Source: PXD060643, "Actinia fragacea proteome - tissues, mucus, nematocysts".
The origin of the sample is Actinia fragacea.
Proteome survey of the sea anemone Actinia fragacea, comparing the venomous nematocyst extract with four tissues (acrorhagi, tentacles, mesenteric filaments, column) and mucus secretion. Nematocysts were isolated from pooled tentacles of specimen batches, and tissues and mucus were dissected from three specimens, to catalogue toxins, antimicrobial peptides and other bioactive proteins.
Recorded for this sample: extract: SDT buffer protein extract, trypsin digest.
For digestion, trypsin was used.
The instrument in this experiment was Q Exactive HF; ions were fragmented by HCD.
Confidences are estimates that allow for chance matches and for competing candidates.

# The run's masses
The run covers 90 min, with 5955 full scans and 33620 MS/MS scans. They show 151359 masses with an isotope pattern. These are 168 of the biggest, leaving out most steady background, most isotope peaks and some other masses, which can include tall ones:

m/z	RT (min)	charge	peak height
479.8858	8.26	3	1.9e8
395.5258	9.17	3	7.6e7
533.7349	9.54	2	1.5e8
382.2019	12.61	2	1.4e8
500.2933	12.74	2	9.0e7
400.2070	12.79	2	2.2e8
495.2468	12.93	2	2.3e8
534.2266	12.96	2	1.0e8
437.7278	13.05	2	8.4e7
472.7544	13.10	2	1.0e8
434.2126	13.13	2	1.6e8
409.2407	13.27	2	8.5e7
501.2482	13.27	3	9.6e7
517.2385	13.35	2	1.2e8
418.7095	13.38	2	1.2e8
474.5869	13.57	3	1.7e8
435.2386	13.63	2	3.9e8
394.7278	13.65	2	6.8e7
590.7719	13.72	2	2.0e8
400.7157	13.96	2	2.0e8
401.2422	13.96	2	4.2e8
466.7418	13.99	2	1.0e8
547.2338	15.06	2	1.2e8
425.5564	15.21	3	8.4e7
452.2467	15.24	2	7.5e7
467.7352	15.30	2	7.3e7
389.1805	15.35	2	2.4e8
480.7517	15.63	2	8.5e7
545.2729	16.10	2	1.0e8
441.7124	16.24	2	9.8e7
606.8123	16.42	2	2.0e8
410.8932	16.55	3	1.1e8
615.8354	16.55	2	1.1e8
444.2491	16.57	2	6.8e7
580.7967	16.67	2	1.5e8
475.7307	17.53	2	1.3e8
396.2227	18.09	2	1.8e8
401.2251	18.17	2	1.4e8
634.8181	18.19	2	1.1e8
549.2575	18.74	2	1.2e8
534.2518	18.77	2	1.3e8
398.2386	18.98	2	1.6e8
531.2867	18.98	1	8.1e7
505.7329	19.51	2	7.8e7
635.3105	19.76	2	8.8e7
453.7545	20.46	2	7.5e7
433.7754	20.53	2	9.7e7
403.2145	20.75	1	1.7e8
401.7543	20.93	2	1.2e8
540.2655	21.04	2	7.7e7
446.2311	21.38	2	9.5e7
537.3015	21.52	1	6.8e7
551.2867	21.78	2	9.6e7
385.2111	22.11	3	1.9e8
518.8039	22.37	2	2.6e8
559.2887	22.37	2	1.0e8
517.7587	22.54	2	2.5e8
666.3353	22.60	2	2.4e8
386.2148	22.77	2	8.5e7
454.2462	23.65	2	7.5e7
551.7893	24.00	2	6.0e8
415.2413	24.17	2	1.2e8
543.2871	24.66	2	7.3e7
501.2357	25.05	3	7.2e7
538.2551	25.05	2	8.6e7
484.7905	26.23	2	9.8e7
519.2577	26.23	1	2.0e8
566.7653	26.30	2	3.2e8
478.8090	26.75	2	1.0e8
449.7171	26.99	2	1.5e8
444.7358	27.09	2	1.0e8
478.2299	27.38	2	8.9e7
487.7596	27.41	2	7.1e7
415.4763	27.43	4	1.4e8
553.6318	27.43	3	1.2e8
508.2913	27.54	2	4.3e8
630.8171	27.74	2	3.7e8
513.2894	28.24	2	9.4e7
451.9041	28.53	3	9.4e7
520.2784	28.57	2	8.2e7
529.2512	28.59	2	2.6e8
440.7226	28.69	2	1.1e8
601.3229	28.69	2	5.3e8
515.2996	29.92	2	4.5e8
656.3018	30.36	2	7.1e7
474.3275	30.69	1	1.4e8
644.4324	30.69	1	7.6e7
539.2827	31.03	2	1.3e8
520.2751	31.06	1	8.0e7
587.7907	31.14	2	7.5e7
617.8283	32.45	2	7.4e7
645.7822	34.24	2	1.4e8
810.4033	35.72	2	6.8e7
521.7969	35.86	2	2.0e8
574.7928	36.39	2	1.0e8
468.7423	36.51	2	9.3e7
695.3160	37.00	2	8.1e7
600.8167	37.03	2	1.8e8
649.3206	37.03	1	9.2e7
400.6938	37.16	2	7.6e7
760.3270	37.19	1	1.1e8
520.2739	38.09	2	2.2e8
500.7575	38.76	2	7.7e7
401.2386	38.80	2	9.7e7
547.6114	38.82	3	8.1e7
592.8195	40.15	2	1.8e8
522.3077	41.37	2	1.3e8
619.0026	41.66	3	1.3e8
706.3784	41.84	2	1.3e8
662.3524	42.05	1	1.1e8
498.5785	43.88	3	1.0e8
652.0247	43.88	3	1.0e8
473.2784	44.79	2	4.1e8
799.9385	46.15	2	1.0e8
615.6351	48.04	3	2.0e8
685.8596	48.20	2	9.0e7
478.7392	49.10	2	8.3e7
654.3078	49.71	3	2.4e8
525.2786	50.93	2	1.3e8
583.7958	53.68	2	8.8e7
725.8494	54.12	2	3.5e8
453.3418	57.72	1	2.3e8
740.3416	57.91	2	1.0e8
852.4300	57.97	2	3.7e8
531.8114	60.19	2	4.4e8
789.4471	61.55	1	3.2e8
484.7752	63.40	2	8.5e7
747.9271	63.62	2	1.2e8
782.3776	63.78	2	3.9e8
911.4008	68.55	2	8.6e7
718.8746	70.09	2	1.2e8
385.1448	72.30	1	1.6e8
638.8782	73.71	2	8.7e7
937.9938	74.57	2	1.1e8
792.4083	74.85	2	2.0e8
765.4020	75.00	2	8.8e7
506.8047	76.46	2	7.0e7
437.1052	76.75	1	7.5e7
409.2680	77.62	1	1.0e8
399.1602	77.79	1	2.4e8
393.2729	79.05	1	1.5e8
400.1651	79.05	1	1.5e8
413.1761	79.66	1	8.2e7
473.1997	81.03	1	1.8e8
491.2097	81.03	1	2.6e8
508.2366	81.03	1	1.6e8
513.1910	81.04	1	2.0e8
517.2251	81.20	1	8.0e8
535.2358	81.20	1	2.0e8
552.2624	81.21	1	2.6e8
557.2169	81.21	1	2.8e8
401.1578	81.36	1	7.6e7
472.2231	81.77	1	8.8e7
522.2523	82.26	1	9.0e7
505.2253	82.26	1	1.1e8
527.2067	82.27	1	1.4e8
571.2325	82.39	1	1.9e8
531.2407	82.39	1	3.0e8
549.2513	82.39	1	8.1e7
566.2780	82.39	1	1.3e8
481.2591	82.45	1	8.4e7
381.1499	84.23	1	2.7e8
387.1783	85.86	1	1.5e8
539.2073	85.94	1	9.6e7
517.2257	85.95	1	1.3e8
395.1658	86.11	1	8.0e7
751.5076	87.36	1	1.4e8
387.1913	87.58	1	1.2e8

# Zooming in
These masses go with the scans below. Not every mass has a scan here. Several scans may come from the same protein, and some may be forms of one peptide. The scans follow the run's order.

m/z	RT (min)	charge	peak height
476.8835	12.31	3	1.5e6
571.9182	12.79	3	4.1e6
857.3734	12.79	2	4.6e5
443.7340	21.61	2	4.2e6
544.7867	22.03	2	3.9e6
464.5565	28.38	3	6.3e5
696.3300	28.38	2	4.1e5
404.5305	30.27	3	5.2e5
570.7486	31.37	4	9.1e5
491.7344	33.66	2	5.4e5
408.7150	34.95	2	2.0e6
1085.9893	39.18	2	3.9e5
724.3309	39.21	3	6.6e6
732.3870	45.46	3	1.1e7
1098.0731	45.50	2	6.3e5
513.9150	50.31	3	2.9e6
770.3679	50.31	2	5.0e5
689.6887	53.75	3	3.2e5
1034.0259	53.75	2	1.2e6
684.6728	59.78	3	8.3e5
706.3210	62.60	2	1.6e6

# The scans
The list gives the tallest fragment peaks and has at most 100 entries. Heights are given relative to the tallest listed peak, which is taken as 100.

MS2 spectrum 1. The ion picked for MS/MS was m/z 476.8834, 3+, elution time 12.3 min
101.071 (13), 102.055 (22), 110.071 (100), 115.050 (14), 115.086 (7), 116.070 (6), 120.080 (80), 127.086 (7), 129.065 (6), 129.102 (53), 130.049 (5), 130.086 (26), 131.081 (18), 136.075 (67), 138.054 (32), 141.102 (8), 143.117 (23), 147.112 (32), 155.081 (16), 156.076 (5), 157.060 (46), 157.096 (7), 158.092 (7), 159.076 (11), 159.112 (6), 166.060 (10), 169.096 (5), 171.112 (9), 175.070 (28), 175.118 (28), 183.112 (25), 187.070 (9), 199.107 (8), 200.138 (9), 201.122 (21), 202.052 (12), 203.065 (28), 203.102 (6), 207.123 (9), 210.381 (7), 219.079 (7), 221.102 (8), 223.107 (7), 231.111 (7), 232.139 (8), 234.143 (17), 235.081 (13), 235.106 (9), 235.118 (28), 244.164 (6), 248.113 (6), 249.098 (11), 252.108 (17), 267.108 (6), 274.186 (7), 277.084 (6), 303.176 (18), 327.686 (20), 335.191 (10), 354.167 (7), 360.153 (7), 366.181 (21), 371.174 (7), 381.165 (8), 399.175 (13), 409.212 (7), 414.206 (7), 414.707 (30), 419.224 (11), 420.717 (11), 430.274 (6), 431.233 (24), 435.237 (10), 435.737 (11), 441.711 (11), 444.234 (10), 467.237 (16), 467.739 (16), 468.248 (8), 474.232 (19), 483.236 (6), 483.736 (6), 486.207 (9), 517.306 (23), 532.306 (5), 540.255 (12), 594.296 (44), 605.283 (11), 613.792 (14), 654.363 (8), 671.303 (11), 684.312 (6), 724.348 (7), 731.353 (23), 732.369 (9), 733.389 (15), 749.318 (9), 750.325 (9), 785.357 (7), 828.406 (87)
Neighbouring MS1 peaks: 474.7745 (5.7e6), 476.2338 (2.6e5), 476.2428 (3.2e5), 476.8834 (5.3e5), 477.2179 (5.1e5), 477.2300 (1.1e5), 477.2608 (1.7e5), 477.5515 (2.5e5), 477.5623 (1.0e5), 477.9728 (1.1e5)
Interpreted peaks:
imm Q: 101.071
imm H: 110.071
imm F: 120.080
internal AG: 129.065
imm Y: 136.075
y1-NH3: 158.092
a2: 175.070
y1: 175.118
b2: 203.065
internal HP-CO: 207.123
y2: 232.139
internal HP: 235.118
internal NH: 252.108
y3: 303.176
y6(2+): 366.181
internal FNH: 399.175
y4-NH3: 414.206
y7(2+): 414.707
y4: 431.233
y8(2+): 483.236
y8(2+) isotope: 483.736
y9(2+): 540.255
y5: 594.296
y10-NH3(2+): 605.283
y10(2+): 613.792
y11(2+): 671.303
y6: 731.353
y7: 828.406
Call: SDFNHPHYQAGR, confident
From: Cytosolic non-specific dipeptidase-like isoform X1 (LOC116307316, A0A6P8J1E9, Actinia tenebrosa)

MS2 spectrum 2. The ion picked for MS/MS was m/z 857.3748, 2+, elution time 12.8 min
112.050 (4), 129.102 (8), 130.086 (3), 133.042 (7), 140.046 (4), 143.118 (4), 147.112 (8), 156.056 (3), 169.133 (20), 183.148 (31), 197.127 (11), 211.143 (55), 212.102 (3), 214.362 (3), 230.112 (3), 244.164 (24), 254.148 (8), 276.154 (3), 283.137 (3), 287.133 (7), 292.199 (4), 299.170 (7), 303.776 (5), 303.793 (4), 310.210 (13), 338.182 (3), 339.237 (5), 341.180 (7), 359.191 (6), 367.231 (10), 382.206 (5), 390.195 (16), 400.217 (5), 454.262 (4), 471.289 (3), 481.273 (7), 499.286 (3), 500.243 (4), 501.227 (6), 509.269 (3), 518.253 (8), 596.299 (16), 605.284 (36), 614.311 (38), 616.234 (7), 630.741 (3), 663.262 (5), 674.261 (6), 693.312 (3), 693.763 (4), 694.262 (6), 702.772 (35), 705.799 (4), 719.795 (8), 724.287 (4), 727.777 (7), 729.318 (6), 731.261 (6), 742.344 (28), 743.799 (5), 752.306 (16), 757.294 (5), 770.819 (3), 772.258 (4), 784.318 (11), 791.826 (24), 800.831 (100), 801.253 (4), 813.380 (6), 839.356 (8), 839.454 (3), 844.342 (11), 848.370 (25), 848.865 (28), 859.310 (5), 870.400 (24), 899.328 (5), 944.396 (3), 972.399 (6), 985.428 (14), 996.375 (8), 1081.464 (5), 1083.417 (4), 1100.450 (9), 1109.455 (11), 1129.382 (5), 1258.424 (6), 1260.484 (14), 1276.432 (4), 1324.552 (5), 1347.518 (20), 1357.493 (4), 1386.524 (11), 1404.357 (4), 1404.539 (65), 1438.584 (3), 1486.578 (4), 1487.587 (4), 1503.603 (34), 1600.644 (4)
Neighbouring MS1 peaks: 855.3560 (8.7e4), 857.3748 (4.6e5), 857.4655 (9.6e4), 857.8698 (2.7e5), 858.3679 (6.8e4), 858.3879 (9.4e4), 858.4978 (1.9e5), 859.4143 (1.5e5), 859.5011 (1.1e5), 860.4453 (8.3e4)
Interpreted peaks:
y1-H2O: 129.102
y1-NH3: 130.086
imm C(cam): 133.042
y1: 147.112
internal PV-CO: 169.133
a2: 183.148
internal PV: 197.127
b2: 211.143
internal PVG: 254.148
y2: 276.154
b3-H2O: 292.199
b3: 310.210
a4: 339.237
internal PVGS: 341.180
b4: 367.231
y3: 390.195
b5: 454.262
y4-H2O: 500.243
y4-NH3: 501.227
y4: 518.253
y5: 605.284
internal PVGSC(+57.02)D: 616.234
y11(2+): 630.741
y12(2+): 674.261
y13-H2O(2+): 693.763
y13-NH3(2+): 694.262
y13(2+): 702.772
b14(2+): 719.795
b7: 729.318
y6: 742.344
y14-NH3(2+): 743.799
y14(2+): 752.306
b15(2+): 784.318
y15-H2O(2+): 791.826
y15(2+): 800.831
y7: 813.380
b8: 844.342
precursor-H2O(2+): 848.370
precursor-NH3(2+): 848.865
y8: 870.400
b10: 972.399
y9: 985.428
a11: 1081.464
y10-NH3: 1083.417
y10: 1100.450
b11: 1109.455
y11: 1260.484
b13: 1324.552
y12: 1347.518
y13-H2O: 1386.524
y13: 1404.539
b14: 1438.584
y14-NH3: 1486.578
y14-NH3 isotope: 1487.587
y14: 1503.603
y15: 1600.644
Call: LPVGSC(+57.02)DDGAHSQNEK, confident
From: Cytosolic non-specific dipeptidase-like isoform X1 (LOC116307316, A0A6P8J1E9, Actinia tenebrosa)

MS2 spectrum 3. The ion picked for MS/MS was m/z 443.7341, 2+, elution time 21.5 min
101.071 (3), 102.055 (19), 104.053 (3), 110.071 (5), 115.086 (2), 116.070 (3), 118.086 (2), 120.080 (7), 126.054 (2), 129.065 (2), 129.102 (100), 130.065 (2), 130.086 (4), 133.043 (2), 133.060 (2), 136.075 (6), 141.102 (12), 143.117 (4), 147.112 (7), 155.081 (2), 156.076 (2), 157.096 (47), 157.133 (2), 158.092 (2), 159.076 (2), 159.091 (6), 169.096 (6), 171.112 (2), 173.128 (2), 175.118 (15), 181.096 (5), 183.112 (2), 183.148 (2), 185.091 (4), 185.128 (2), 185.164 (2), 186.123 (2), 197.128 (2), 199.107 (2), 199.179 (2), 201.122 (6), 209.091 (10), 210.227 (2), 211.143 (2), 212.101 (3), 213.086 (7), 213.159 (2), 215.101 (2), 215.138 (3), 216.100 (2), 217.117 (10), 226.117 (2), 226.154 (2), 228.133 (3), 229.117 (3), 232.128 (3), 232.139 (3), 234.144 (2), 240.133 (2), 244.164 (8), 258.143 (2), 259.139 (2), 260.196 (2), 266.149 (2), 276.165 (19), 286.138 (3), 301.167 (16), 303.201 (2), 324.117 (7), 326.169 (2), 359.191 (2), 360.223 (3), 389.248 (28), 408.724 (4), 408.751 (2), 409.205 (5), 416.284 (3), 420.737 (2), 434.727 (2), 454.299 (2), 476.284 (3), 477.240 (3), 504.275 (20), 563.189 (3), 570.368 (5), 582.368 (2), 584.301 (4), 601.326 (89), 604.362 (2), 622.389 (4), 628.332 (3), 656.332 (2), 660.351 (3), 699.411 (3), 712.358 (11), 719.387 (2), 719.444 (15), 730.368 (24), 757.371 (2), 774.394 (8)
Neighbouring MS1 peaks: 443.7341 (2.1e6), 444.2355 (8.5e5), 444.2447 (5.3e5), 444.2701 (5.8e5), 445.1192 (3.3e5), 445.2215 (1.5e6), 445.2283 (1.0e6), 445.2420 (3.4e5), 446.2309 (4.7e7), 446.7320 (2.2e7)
Interpreted peaks:
imm E: 102.055
a2: 129.102
b2: 157.096
y1-NH3: 158.092
y1: 175.118
internal PD-CO: 185.091
internal LT-H2O: 197.128
internal VE-CO: 201.122
internal PD: 213.086
internal LT: 215.138
internal VE: 229.117
a3: 258.143
y2-NH3: 259.139
y2: 276.165
b3: 286.138
y5(2+): 301.167
internal VEP: 326.169
y3: 389.248
precursor-H2O(2+): 434.727
y4: 504.275
y5-NH3: 584.301
y5: 601.326
y6: 730.368
Call: GVEPDLTR, confident
From: Cytosolic non-specific dipeptidase-like isoform X1 (LOC116307316, A0A6P8J1E9, Actinia tenebrosa)

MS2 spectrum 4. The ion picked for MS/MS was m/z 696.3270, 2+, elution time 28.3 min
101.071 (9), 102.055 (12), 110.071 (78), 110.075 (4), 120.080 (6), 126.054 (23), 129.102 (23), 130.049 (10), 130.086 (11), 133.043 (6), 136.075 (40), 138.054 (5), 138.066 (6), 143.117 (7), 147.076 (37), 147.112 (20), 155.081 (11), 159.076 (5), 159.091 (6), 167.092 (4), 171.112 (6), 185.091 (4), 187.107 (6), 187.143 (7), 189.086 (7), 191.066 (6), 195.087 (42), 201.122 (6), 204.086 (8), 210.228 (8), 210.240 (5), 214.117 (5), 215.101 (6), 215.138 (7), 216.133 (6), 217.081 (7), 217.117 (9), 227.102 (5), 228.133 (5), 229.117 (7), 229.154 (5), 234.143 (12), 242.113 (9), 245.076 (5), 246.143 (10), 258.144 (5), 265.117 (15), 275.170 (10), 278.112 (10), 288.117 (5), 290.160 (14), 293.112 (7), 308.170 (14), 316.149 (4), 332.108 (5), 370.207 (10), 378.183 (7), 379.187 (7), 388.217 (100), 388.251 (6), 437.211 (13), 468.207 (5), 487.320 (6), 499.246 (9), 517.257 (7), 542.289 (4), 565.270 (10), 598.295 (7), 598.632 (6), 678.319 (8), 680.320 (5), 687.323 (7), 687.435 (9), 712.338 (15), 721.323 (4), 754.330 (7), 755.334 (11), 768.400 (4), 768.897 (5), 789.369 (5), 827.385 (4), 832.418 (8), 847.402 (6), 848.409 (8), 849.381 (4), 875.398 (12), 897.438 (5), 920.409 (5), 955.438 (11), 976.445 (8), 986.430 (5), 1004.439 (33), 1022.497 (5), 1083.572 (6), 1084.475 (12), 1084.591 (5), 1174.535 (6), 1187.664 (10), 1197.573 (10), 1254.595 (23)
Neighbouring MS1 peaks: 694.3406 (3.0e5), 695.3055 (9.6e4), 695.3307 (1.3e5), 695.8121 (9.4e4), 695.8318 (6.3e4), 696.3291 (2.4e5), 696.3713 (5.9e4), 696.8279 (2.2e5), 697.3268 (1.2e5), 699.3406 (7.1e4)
Interpreted peaks:
imm E: 102.055
imm H: 110.071
imm F: 120.080
y1-H2O: 129.102
y1-NH3: 130.086
imm Y: 136.075
internal GI-CO: 143.117
y1: 147.112
internal PG: 155.081
a2: 167.092
internal GI: 171.112
b2: 195.087
y2-H2O: 216.133
y2-NH3: 217.117
internal EP: 227.102
y2: 234.143
internal PGS: 242.113
internal YE-CO: 265.117
b3-H2O: 290.160
internal YE: 293.112
b3: 308.170
y4-H2O: 370.207
y4: 388.217
b4: 437.211
y5-H2O: 499.246
y5: 517.257
b6: 565.270
y6: 680.320
precursor-H2O(2+): 687.323
b7: 712.338
y7: 827.385
a8: 847.402
b8: 875.398
y9: 955.438
a9: 976.445
b9-H2O: 986.430
b9: 1004.439
y11: 1197.573
y12: 1254.595
Call: HGIEGAFYEPGSK, confident
From: Cytosolic non-specific dipeptidase-like isoform X1 (LOC116307316, A0A6P8J1E9, Actinia tenebrosa)

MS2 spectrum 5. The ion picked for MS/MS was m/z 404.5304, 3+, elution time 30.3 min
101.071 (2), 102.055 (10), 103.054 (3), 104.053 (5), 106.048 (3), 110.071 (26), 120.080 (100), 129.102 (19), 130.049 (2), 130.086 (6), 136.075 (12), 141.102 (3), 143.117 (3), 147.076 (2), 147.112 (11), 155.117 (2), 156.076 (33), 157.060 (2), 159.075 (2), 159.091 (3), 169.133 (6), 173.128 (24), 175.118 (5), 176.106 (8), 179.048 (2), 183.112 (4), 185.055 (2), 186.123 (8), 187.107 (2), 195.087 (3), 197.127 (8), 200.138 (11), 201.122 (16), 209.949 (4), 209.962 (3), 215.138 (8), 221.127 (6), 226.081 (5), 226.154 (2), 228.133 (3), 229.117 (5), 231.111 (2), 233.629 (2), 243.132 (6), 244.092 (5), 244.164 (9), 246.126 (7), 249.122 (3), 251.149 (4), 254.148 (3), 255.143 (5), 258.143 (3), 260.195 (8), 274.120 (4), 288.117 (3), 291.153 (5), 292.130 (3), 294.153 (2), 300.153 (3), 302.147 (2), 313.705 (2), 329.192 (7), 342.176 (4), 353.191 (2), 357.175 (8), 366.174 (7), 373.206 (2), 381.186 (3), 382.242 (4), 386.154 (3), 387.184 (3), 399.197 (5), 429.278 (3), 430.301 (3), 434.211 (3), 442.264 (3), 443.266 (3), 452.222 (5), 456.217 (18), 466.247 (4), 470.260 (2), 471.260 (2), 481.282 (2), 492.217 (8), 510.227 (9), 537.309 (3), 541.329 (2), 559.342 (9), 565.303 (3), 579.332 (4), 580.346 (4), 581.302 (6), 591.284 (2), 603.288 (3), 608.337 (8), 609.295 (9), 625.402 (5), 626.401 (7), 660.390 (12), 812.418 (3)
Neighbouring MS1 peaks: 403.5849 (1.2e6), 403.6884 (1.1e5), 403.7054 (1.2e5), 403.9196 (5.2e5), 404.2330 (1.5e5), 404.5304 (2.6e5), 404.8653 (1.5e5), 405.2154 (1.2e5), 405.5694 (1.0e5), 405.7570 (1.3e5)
Interpreted peaks:
imm H: 110.071
imm F: 120.080
y1: 156.076
a2: 201.122
b2: 229.117
y2: 255.143
y6(2+): 302.147
y3: 342.176
b3: 366.174
y4-H2O: 381.186
y4: 399.197
y5: 456.217
b5-H2O: 492.217
b5: 510.227
a6: 581.302
b6-H2O: 591.284
y6: 603.288
b6: 609.295
Call: DLHSGVFGGSVH, confident
From: Cytosolic non-specific dipeptidase-like isoform X1 (LOC116307316, A0A6P8J1E9, Actinia tenebrosa)

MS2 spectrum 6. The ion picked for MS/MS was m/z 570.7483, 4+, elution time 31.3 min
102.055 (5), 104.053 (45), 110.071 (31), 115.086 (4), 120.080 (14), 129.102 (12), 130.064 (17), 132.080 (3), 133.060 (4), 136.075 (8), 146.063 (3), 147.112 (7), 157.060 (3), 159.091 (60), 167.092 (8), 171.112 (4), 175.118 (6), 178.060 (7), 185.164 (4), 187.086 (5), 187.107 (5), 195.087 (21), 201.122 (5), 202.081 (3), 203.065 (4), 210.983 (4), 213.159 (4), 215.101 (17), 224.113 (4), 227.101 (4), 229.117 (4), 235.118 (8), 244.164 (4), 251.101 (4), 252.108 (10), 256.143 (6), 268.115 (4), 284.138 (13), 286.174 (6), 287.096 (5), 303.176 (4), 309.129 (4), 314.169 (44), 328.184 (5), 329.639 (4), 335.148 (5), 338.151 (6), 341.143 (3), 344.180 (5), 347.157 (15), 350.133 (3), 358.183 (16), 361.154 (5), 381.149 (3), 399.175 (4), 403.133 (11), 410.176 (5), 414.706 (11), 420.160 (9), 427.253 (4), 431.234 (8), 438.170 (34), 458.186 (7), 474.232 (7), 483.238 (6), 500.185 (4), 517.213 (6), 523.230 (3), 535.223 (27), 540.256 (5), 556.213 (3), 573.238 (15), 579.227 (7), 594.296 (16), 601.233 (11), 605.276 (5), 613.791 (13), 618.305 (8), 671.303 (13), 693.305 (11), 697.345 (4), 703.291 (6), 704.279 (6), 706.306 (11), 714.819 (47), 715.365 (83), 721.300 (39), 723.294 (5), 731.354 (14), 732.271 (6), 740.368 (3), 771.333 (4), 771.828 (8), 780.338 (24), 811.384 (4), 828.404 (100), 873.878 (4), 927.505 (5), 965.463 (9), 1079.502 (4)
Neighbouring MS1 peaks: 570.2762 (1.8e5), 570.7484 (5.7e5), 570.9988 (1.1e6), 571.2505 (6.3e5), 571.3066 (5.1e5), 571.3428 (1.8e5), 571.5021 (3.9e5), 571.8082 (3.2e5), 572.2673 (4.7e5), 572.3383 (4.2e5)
Against scan 1, this peptide measures about 851.34 Da heavier. The peaks in common include that scan's y5, y6, y7, y7(2+), y8(2+), y9(2+), y10(2+) and y11(2+).
Interpreted peaks:
imm E: 102.055
imm M: 104.053
imm H: 110.071
imm F: 120.080
imm Y: 136.075
b4-H2O(2+): 146.063
imm W: 159.091
a2: 167.092
y1: 175.118
b2: 195.087
internal SD: 203.065
a3: 224.113
internal EP: 227.101
internal HP: 235.118
b3: 252.108
internal PW-CO: 256.143
b6(2+): 268.115
internal PW: 284.138
y3: 303.176
b4: 309.129
internal GGEP: 341.143
internal SDF: 350.133
b7(2+): 361.154
internal HGGE: 381.149
internal FNH: 399.175
a5: 410.176
y7(2+): 414.706
b5-H2O: 420.160
y4: 431.234
b5: 438.170
y8(2+): 483.238
b14(3+): 517.213
b6: 535.223
y9(2+): 540.256
y5: 594.296
b11(2+): 601.233
y10-NH3(2+): 605.276
y10(2+): 613.791
y11(2+): 671.303
a7: 693.305
b7-H2O: 703.291
y12-NH3(2+): 706.306
y12(2+): 714.819
b7: 721.300
y6: 731.354
y13-H2O(2+): 771.333
y13-NH3(2+): 771.828
y13(2+): 780.338
y7-NH3: 811.384
y7: 828.404
y8: 965.463
y9: 1079.502
Call: GHGGEPWMSDFNHPHYQAGR, confident
From: Cytosolic non-specific dipeptidase-like isoform X1 (LOC116307316, A0A6P8J1E9, Actinia tenebrosa)

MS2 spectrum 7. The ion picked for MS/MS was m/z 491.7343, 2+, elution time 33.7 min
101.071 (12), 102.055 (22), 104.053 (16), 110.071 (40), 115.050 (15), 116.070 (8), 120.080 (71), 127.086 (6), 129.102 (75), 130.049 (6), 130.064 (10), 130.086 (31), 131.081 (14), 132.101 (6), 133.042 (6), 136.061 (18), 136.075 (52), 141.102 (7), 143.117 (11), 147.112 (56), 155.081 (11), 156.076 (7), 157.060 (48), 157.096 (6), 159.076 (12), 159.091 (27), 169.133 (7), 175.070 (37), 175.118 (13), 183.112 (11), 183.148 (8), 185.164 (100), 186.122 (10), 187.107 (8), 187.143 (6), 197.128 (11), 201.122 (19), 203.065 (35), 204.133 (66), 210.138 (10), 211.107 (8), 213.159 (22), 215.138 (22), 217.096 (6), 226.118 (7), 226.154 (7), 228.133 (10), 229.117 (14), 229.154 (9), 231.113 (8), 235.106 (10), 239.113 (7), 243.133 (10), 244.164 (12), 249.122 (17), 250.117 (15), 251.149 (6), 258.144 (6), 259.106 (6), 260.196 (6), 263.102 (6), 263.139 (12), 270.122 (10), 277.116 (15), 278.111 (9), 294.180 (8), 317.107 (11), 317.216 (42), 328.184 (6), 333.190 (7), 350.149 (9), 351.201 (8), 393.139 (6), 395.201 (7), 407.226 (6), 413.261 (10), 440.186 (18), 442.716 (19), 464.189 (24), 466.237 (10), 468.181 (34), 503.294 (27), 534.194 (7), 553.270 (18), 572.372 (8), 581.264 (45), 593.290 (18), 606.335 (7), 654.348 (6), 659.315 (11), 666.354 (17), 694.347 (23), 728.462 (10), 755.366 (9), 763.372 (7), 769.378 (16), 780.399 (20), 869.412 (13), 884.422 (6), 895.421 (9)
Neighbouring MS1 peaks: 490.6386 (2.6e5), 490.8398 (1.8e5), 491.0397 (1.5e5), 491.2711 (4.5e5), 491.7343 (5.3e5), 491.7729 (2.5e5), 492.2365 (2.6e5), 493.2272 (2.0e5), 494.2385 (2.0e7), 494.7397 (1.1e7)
Interpreted peaks:
y1-H2O: 129.102
y1-NH3: 130.086
imm Y: 136.075
y1: 147.112
imm W: 159.091
a2: 175.070
y2-H2O: 186.122
y2-NH3: 187.107
b2: 203.065
y2: 204.133
b3: 317.107
y3: 317.216
internal DNY: 393.139
internal NYW: 464.189
y4: 503.294
y5: 666.354
y6-NH3: 763.372
y6: 780.399
y7: 895.421
Call: SDNYWLGK, confident
From: Cytosolic non-specific dipeptidase-like isoform X1 (LOC116307316, A0A6P8J1E9, Actinia tenebrosa)

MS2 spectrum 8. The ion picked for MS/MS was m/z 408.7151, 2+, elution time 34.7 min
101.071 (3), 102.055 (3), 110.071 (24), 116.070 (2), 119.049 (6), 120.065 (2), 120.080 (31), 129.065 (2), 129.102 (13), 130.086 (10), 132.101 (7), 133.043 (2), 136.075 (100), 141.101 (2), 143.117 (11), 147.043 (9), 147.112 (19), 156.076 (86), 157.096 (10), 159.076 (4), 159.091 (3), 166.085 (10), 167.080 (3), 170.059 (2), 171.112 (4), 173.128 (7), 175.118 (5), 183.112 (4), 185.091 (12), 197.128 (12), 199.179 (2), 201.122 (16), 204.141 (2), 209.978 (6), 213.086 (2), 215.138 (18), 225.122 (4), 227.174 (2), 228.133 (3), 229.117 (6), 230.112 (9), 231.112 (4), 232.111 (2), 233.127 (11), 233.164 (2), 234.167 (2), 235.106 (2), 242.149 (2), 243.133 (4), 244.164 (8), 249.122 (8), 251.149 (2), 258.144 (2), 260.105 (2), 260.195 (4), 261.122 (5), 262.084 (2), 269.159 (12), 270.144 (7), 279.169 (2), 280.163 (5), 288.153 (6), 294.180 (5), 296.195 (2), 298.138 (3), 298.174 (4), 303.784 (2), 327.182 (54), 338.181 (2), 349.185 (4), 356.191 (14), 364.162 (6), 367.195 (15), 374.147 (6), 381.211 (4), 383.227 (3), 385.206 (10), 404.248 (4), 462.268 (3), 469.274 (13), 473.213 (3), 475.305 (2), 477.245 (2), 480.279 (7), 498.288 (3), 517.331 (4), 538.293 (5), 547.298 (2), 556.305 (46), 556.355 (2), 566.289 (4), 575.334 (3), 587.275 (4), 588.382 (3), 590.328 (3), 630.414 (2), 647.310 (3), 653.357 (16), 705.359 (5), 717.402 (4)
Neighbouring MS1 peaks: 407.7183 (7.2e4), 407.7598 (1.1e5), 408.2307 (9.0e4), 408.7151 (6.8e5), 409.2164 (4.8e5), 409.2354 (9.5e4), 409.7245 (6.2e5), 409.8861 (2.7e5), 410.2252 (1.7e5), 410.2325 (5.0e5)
Interpreted peaks:
imm H: 110.071
imm Y: 136.075
y1: 156.076
internal PS-CO: 157.096
internal PS-H2O: 167.080
internal SL-CO: 173.128
internal SL-H2O: 183.112
internal PS: 185.091
internal SL: 201.122
a2: 233.127
y2-H2O: 251.149
b2: 261.122
y2: 269.159
internal SLS-H2O: 270.144
internal PSL-H2O: 280.163
internal SLS: 288.153
internal PSL: 298.174
y6(2+): 327.182
y3-H2O: 338.181
y3: 356.191
internal PSLS: 385.206
y4: 469.274
internal PSLSI: 498.288
y5-H2O: 538.293
y5: 556.305
y6: 653.357
Call: YPSLSIH, confident
From: Cytosolic non-specific dipeptidase-like isoform X1 (LOC116307316, A0A6P8J1E9, Actinia tenebrosa)

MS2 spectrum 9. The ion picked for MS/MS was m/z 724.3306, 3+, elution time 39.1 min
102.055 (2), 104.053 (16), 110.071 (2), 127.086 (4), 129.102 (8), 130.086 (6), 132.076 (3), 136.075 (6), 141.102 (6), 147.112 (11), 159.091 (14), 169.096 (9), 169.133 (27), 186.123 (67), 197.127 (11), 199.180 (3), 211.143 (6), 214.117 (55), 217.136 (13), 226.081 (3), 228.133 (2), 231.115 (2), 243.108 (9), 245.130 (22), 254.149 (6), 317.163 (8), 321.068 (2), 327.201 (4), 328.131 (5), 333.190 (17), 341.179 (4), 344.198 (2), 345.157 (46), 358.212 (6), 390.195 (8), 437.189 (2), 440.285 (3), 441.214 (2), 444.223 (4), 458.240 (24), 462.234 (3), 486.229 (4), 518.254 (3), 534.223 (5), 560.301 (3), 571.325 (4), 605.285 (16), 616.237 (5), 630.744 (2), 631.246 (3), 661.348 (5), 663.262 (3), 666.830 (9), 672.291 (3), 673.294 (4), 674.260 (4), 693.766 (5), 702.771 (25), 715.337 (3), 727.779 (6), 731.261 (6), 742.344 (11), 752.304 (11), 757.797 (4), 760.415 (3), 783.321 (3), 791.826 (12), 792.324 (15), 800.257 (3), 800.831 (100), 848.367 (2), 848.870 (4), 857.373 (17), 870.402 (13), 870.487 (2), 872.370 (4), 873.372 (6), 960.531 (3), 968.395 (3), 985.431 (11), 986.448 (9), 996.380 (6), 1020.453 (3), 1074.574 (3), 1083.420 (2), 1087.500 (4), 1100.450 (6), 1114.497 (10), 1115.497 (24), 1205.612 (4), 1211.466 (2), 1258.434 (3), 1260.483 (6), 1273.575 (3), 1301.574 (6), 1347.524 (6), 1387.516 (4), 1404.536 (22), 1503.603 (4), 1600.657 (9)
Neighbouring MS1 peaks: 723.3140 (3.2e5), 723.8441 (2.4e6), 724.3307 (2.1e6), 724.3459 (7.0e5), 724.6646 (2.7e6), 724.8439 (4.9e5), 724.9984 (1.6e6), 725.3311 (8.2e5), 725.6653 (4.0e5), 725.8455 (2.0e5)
Relative to scan 2, this peptide measures about 457.23 Da heavier. The peaks in common include scan 2's y12, y12(2+), y13, y13(2+), y14, y14(2+), y15 and y15(2+). Moved by the same mass: that scan's b8 to 1301.574 (b12 here).
Interpreted peaks:
imm E: 102.055
imm M: 104.053
imm H: 110.071
y1-H2O: 129.102
y1-NH3: 130.086
y1: 147.112
internal PV-CO: 169.133
a2: 186.123
internal PV: 197.127
internal LP: 211.143
b2: 214.117
internal ML-CO: 217.136
internal VM: 231.115
internal QN: 243.108
internal ML: 245.130
internal PVG: 254.149
a3: 317.163
b3-NH3: 328.131
internal PVGS: 341.179
internal VML: 344.198
b3: 345.157
internal MLL: 358.212
y3: 390.195
b4-NH3: 441.214
b4: 458.240
y4: 518.254
b5: 571.325
y5: 605.285
internal PVGSC(+57.02)D: 616.237
y11(2+): 630.744
y11(2+) isotope: 631.246
y12(2+): 674.260
y13-H2O(2+): 693.766
y13(2+): 702.771
y6: 742.344
y14(2+): 752.304
y15-H2O(2+): 791.826
y15-NH3(2+): 792.324
y15(2+): 800.831
y16-H2O(2+): 848.367
y16-H2O(2+) isotope: 848.870
y16(2+): 857.373
y8: 870.402
y9-NH3: 968.395
y9: 985.431
y19-NH3(2+): 1020.453
y10-NH3: 1083.420
y10: 1100.450
y11: 1260.483
a12: 1273.575
b12: 1301.574
y12: 1347.524
y13-NH3: 1387.516
y13: 1404.536
y14: 1503.603
y15: 1600.657
Call: NVMLLPVGSC(+57.02)DDGAHSQNEK, confident
From: Cytosolic non-specific dipeptidase-like isoform X1 (LOC116307316, A0A6P8J1E9, Actinia tenebrosa)
Probably mixed in: DRVDADEALEWK, 2+, precursor 723.84. Ions: y2 333.190, y3 462.234, b4 486.229, b6 672.291, b8 872.370, b10 1114.497

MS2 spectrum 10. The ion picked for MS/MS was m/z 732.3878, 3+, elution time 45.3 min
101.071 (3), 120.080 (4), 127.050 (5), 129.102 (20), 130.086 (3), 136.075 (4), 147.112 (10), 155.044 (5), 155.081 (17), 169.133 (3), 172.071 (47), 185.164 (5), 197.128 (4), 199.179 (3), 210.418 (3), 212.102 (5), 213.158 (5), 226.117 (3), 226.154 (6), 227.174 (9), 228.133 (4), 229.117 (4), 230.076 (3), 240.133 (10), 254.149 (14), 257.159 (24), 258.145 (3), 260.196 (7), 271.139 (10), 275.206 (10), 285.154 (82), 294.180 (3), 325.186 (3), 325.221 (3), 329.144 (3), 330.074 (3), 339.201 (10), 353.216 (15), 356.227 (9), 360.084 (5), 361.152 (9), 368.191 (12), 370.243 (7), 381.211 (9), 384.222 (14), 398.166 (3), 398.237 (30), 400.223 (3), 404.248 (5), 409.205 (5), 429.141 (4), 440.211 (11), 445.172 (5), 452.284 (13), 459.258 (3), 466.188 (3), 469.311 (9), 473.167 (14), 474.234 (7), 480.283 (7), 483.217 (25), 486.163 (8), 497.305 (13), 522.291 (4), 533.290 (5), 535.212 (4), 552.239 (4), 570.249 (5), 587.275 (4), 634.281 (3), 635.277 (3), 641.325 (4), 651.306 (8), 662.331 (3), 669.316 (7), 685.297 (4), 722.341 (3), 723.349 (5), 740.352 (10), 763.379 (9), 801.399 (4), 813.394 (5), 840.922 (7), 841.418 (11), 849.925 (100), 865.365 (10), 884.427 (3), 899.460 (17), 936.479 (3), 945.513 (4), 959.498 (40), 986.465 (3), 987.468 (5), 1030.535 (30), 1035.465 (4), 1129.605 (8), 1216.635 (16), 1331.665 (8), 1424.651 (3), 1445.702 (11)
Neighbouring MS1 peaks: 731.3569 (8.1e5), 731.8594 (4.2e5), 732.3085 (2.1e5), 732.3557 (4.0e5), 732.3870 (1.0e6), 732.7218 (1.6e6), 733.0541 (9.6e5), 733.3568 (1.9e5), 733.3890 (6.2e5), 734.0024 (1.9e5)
Interpreted peaks:
y1-H2O: 129.102
y1-NH3: 130.086
y1: 147.112
b2-NH3: 155.044
internal PG: 155.081
internal VP-CO: 169.133
b2: 172.071
internal LV-CO: 185.164
internal VP: 197.128
internal IL-CO: 199.179
internal LV: 213.158
internal IL: 227.174
internal NI: 228.133
internal ND: 230.076
internal VPG: 254.149
a3: 257.159
y4-H2O(2+): 258.145
internal GVN: 271.139
y2: 275.206
b3: 285.154
internal VND: 329.144
internal VPGV: 353.216
internal PGVN: 368.191
a4: 370.243
b4-NH3: 381.211
b4: 398.237
y3: 404.248
a5: 469.311
b5-NH3: 480.283
internal PGVND: 483.217
b5: 497.305
y4: 533.290
internal PGVNDS: 570.249
y5: 662.331
internal PVTEEE: 685.297
y13(2+): 723.349
y6: 763.379
y15(2+): 801.399
y16-H2O(2+): 840.922
y16-NH3(2+): 841.418
y16(2+): 849.925
y17(2+): 899.460
y8: 959.498
y9: 1030.535
y10: 1129.605
y11: 1216.635
y12: 1331.665
y13: 1445.702
Call: GNILVPGVNDSVAPVTEEEKK, confident
From: Cytosolic non-specific dipeptidase-like isoform X1 (LOC116307316, A0A6P8J1E9, Actinia tenebrosa)

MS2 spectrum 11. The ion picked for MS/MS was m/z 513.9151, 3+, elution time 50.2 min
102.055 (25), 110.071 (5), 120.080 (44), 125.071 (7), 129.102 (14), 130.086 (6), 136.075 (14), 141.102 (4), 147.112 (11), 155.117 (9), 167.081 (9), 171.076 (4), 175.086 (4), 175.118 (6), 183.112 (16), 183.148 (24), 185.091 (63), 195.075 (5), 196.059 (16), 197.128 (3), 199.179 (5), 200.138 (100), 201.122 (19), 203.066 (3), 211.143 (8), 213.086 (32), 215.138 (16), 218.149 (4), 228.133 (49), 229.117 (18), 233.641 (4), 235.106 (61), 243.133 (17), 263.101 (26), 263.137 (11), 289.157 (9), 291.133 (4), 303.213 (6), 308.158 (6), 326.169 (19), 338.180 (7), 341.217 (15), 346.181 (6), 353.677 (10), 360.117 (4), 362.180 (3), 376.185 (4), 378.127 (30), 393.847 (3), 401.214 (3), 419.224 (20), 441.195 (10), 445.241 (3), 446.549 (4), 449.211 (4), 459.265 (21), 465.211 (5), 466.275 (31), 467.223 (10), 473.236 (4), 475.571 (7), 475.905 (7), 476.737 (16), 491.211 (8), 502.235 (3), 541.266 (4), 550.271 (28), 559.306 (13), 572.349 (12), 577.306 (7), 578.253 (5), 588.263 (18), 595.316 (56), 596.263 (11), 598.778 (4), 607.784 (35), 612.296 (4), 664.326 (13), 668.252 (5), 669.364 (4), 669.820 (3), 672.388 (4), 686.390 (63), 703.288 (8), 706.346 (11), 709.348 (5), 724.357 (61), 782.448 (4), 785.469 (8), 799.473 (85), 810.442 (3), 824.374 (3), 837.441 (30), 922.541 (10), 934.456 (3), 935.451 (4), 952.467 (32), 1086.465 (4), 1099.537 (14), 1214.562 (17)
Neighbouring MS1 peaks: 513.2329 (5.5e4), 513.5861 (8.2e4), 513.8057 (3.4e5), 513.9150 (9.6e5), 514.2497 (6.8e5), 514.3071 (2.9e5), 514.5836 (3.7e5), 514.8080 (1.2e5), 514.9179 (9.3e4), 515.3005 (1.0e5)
Interpreted peaks:
imm E: 102.055
imm F: 120.080
y1-H2O: 129.102
y1-NH3: 130.086
imm Y: 136.075
y1: 147.112
internal PI-CO: 183.148
a2: 185.091
b2-H2O: 195.075
internal ID-CO: 201.122
internal PI: 211.143
b2: 213.086
internal LE-CO: 215.138
internal ID: 229.117
y3(2+): 233.641
internal DF-CO: 235.106
internal LE: 243.133
internal DF: 263.101
y4-H2O(2+): 289.157
y2: 303.213
b3-H2O: 308.158
b3: 326.169
y5-H2O(2+): 353.677
internal IDF: 376.185
internal DFD: 378.127
y6(2+): 419.224
b4: 441.195
internal EYR: 449.211
y3: 466.275
internal PIDF: 473.236
y11(3+): 475.571
y11(3+) isotope: 475.905
y7(2+): 476.737
internal IDFD: 491.211
y8-H2O(2+): 541.266
y8(2+): 550.271
y4-H2O: 577.306
internal EEYR: 578.253
b5: 588.263
y4: 595.316
y9-H2O(2+): 598.778
y9(2+): 607.784
y10(2+): 664.326
b6: 703.288
y5-H2O: 706.346
y5: 724.357
y6: 837.441
y7-H2O: 934.456
y7: 952.467
y8: 1099.537
y9: 1214.562
Call: DPIDFDLEEYRK, confident
From: Cytosolic non-specific dipeptidase-like isoform X1 (LOC116307316, A0A6P8J1E9, Actinia tenebrosa)

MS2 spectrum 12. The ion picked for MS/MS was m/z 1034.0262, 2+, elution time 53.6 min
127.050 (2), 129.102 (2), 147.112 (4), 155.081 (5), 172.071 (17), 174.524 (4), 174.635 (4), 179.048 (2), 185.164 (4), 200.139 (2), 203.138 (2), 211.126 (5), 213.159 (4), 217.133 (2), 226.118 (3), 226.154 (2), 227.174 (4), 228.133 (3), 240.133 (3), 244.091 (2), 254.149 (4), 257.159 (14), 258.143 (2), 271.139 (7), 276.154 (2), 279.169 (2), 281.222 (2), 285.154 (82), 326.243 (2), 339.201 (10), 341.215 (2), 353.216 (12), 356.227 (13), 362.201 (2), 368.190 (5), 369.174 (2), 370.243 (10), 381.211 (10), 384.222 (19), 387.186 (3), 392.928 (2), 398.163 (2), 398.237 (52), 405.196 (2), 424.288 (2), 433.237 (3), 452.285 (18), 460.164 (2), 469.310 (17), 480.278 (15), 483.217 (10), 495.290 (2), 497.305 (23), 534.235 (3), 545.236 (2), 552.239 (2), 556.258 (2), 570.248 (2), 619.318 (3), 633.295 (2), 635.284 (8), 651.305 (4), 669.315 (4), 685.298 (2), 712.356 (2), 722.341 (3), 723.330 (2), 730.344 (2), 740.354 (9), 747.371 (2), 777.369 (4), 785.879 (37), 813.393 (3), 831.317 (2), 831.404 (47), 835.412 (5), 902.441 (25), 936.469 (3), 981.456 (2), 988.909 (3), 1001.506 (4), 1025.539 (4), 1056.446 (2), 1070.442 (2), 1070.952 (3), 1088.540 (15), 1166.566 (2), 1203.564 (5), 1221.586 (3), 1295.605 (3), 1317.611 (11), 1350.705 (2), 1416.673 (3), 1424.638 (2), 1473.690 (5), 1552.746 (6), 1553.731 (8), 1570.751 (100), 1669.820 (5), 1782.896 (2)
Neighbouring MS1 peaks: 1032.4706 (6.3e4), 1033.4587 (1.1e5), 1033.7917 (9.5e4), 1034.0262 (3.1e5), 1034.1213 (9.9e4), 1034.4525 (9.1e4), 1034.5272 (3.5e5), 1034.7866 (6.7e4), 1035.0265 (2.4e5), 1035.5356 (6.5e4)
Compared with scan 10, this peptide measures about 128.10 Da lighter. The peaks in common include that scan's b2, b3, b4, b5 and y1. Shifted by that mass: scan 10's y4 to 405.196 (y3 here), y5 to 534.235 (y4 here), y6 to 635.284 (y5 here), y8 to 831.404 (y7 here), y9 to 902.441 (y8 here).
Interpreted peaks:
y1-H2O: 129.102
y1: 147.112
internal PG: 155.081
b2: 172.071
internal LV-CO: 185.164
internal NI-CO: 200.139
internal LV: 213.159
internal IL: 227.174
internal NI: 228.133
internal VPG: 254.149
a3: 257.159
y2-H2O: 258.143
internal GVN: 271.139
y2: 276.154
b3: 285.154
internal ILV: 326.243
internal NIL: 341.215
internal VPGV: 353.216
internal PGVN: 368.190
a4: 370.243
b4-NH3: 381.211
y3-H2O: 387.186
b4: 398.237
y3: 405.196
a5: 469.310
b5-NH3: 480.278
internal PGVND: 483.217
b5: 497.305
y4: 534.235
internal PVTEE: 556.258
internal PGVNDS: 570.248
y5: 635.284
internal PVTEEE: 685.298
y15-NH3(2+): 777.369
y15(2+): 785.879
y7-H2O: 813.393
y7: 831.404
y16(2+): 835.412
y8: 902.441
y9: 1001.506
y10: 1088.540
y11: 1203.564
y12: 1317.611
y13: 1416.673
y14: 1473.690
y15-H2O: 1552.746
y15-NH3: 1553.731
y15: 1570.751
y16: 1669.820
y17: 1782.896
Call: GNILVPGVNDSVAPVTEEEK, confident
From: Cytosolic non-specific dipeptidase-like isoform X1 (LOC116307316, A0A6P8J1E9, Actinia tenebrosa)

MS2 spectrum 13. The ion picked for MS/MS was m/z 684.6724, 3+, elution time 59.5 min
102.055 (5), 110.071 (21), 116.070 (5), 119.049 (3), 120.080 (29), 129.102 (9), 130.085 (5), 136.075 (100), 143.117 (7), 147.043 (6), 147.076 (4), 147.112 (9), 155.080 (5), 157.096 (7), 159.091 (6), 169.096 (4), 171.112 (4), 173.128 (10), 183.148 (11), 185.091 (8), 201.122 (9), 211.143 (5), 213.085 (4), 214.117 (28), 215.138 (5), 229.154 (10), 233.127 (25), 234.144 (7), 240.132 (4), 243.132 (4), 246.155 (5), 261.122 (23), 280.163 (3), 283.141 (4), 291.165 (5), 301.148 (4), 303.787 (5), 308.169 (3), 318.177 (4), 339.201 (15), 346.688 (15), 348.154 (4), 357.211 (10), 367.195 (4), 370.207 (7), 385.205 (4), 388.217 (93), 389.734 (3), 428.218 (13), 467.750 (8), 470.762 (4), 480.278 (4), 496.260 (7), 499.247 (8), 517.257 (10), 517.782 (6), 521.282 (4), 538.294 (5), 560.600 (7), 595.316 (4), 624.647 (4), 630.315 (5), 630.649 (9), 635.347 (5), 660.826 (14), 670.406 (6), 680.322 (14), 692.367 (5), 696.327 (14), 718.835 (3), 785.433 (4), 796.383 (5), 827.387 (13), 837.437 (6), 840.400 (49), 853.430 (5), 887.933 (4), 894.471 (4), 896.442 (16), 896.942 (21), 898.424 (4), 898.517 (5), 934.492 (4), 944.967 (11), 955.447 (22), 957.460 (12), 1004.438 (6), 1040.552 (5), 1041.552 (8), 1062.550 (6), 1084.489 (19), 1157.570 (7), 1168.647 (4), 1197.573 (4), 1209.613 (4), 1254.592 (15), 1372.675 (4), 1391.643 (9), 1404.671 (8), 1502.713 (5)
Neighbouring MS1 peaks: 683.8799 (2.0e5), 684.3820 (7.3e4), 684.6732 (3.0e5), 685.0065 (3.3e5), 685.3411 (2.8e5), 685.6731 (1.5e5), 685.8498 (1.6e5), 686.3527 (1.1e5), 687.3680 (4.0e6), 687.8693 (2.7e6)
Against scan 4, this peptide measures about 660.36 Da heavier. Recurring here: scan 4's y2, y4, y5, y6, y7, y9, y11 and y12. Moved by the same mass: that scan's b7 to 1372.675 (b13 here).
Interpreted peaks:
imm E: 102.055
imm H: 110.071
imm F: 120.080
y1-H2O: 129.102
y1-NH3: 130.085
imm Y: 136.075
internal GI-CO: 143.117
y1: 147.112
internal PG: 155.080
internal PS-CO: 157.096
internal GI: 171.112
internal SL-CO: 173.128
internal PS: 185.091
internal SL: 201.122
internal IE-CO: 215.138
a2: 233.127
y2: 234.144
internal IE: 243.132
b2: 261.122
y3: 291.165
internal IHG: 308.169
b3: 348.154
y4-H2O: 370.207
internal PSLS: 385.205
y4: 388.217
b8(2+): 428.218
y5-H2O: 499.247
y5: 517.257
y18(3+): 630.315
y18(3+) isotope: 630.649
internal PSLSIH: 635.347
y6: 680.322
y13(2+): 696.327
y15(2+): 796.383
y7: 827.387
y17-NH3(2+): 887.933
y17(2+): 896.442
y17(2+) isotope: 896.942
y8: 898.424
y18(2+): 944.967
y9: 955.447
y10: 1084.489
y11: 1197.573
y12: 1254.592
b13: 1372.675
y13: 1391.643
Call: YPSLSIHGIEGAFYEPGSK, confident
From: Cytosolic non-specific dipeptidase-like isoform X1 (LOC116307316, A0A6P8J1E9, Actinia tenebrosa)

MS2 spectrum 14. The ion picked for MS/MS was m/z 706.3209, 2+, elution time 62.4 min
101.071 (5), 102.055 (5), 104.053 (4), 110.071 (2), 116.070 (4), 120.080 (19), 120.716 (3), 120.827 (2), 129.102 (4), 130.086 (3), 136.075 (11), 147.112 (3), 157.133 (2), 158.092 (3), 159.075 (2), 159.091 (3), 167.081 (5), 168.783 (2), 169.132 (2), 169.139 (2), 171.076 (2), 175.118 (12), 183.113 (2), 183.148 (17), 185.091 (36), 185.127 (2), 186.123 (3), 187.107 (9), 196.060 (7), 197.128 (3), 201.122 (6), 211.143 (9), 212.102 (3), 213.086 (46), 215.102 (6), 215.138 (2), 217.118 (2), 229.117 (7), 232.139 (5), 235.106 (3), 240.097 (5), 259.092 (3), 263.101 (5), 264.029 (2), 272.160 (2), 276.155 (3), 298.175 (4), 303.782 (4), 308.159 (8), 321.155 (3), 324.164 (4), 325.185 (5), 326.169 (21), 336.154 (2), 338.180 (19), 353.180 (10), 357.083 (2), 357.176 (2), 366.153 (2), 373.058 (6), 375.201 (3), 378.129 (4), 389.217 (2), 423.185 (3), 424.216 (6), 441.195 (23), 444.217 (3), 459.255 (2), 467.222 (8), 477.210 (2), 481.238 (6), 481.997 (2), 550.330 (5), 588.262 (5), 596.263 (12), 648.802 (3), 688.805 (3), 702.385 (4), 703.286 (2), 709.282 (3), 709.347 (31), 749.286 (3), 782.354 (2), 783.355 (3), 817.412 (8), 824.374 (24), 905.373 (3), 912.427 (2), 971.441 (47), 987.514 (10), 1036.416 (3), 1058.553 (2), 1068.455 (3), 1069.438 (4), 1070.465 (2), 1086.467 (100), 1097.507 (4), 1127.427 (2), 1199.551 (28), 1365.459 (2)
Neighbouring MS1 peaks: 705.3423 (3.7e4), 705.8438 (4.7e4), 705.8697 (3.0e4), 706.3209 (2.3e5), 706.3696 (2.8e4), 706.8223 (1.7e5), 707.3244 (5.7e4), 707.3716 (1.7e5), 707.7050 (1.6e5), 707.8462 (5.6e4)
Relative to scan 11, this peptide measures about 128.10 Da lighter. Shared peaks include scan 11's b2, b3, b4, b5 and b6. Moved by the same mass: scan 11's y2 to 175.118 (y1 here), y3 to 338.180 (y2 here), y4 to 467.222 (y3 here), y5 to 596.263 (y4 here), y6 to 709.347 (y5 here).
Interpreted peaks:
imm E: 102.055
imm F: 120.080
imm Y: 136.075
y1-NH3: 158.092
y1: 175.118
internal PI-CO: 183.148
a2: 185.091
internal ID-CO: 201.122
internal PI: 211.143
b2: 213.086
internal ID: 229.117
internal DF-CO: 235.106
internal EE: 259.092
internal DF: 263.101
a3: 298.175
b3-H2O: 308.159
y2-NH3: 321.155
b3: 326.169
y2: 338.180
internal DFD: 378.129
b4-H2O: 423.185
b4: 441.195
y3: 467.222
b5: 588.262
y4: 596.263
y10(2+): 648.802
b6: 703.286
y5: 709.347
y6: 824.374
y7: 971.441
y8-H2O: 1068.455
y8-NH3: 1069.438
y8: 1086.467
y9: 1199.551
Call: DPIDFDLEEYR, confident
From: Cytosolic non-specific dipeptidase-like isoform X1 (LOC116307316, A0A6P8J1E9, Actinia tenebrosa)

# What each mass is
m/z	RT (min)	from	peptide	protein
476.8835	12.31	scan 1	SDFNHPHYQAGR	Cytosolic non-specific dipeptidase-like isoform X1 (A0A6P8J1E9)
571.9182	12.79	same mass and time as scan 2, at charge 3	LPVGSC(+57.02)DDGAHSQNEK	Cytosolic non-specific dipeptidase-like isoform X1 (A0A6P8J1E9)
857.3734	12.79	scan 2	LPVGSC(+57.02)DDGAHSQNEK	Cytosolic non-specific dipeptidase-like isoform X1 (A0A6P8J1E9)
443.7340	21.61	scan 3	GVEPDLTR	Cytosolic non-specific dipeptidase-like isoform X1 (A0A6P8J1E9)
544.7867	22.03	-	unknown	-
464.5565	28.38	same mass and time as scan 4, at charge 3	HGIEGAFYEPGSK	Cytosolic non-specific dipeptidase-like isoform X1 (A0A6P8J1E9)
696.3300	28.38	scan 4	HGIEGAFYEPGSK	Cytosolic non-specific dipeptidase-like isoform X1 (A0A6P8J1E9)
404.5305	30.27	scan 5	DLHSGVFGGSVH	Cytosolic non-specific dipeptidase-like isoform X1 (A0A6P8J1E9)
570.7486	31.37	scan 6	GHGGEPWMSDFNHPHYQAGR	Cytosolic non-specific dipeptidase-like isoform X1 (A0A6P8J1E9)
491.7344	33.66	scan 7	SDNYWLGK	Cytosolic non-specific dipeptidase-like isoform X1 (A0A6P8J1E9)
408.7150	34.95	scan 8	YPSLSIH	Cytosolic non-specific dipeptidase-like isoform X1 (A0A6P8J1E9)
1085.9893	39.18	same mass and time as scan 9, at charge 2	NVMLLPVGSC(+57.02)DDGAHSQNEK	Cytosolic non-specific dipeptidase-like isoform X1 (A0A6P8J1E9)
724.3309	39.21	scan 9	NVMLLPVGSC(+57.02)DDGAHSQNEK	Cytosolic non-specific dipeptidase-like isoform X1 (A0A6P8J1E9)
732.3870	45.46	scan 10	GNILVPGVNDSVAPVTEEEKK	Cytosolic non-specific dipeptidase-like isoform X1 (A0A6P8J1E9)
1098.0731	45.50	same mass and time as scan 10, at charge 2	GNILVPGVNDSVAPVTEEEKK	Cytosolic non-specific dipeptidase-like isoform X1 (A0A6P8J1E9)
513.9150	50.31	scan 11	DPIDFDLEEYRK	Cytosolic non-specific dipeptidase-like isoform X1 (A0A6P8J1E9)
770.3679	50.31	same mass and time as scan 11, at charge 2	DPIDFDLEEYRK	Cytosolic non-specific dipeptidase-like isoform X1 (A0A6P8J1E9)
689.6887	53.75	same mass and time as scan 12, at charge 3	GNILVPGVNDSVAPVTEEEK	Cytosolic non-specific dipeptidase-like isoform X1 (A0A6P8J1E9)
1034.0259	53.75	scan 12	GNILVPGVNDSVAPVTEEEK	Cytosolic non-specific dipeptidase-like isoform X1 (A0A6P8J1E9)
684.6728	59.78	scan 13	YPSLSIHGIEGAFYEPGSK	Cytosolic non-specific dipeptidase-like isoform X1 (A0A6P8J1E9)
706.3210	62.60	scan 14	DPIDFDLEEYR	Cytosolic non-specific dipeptidase-like isoform X1 (A0A6P8J1E9)

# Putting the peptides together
- Scans 1, 2, 3, 4, 5, 6, 7, 8, 9, 10, 11, 12, 13 and 14: 14 peptides of Cytosolic non-specific dipeptidase-like isoform X1 (LOC116307316, A0A6P8J1E9, Actinia tenebrosa). These scans cover residues 196-203, 228-239, 257-277, 280-291, 313-331, 381-400, 408-415 and 433-452 of its 475 residues.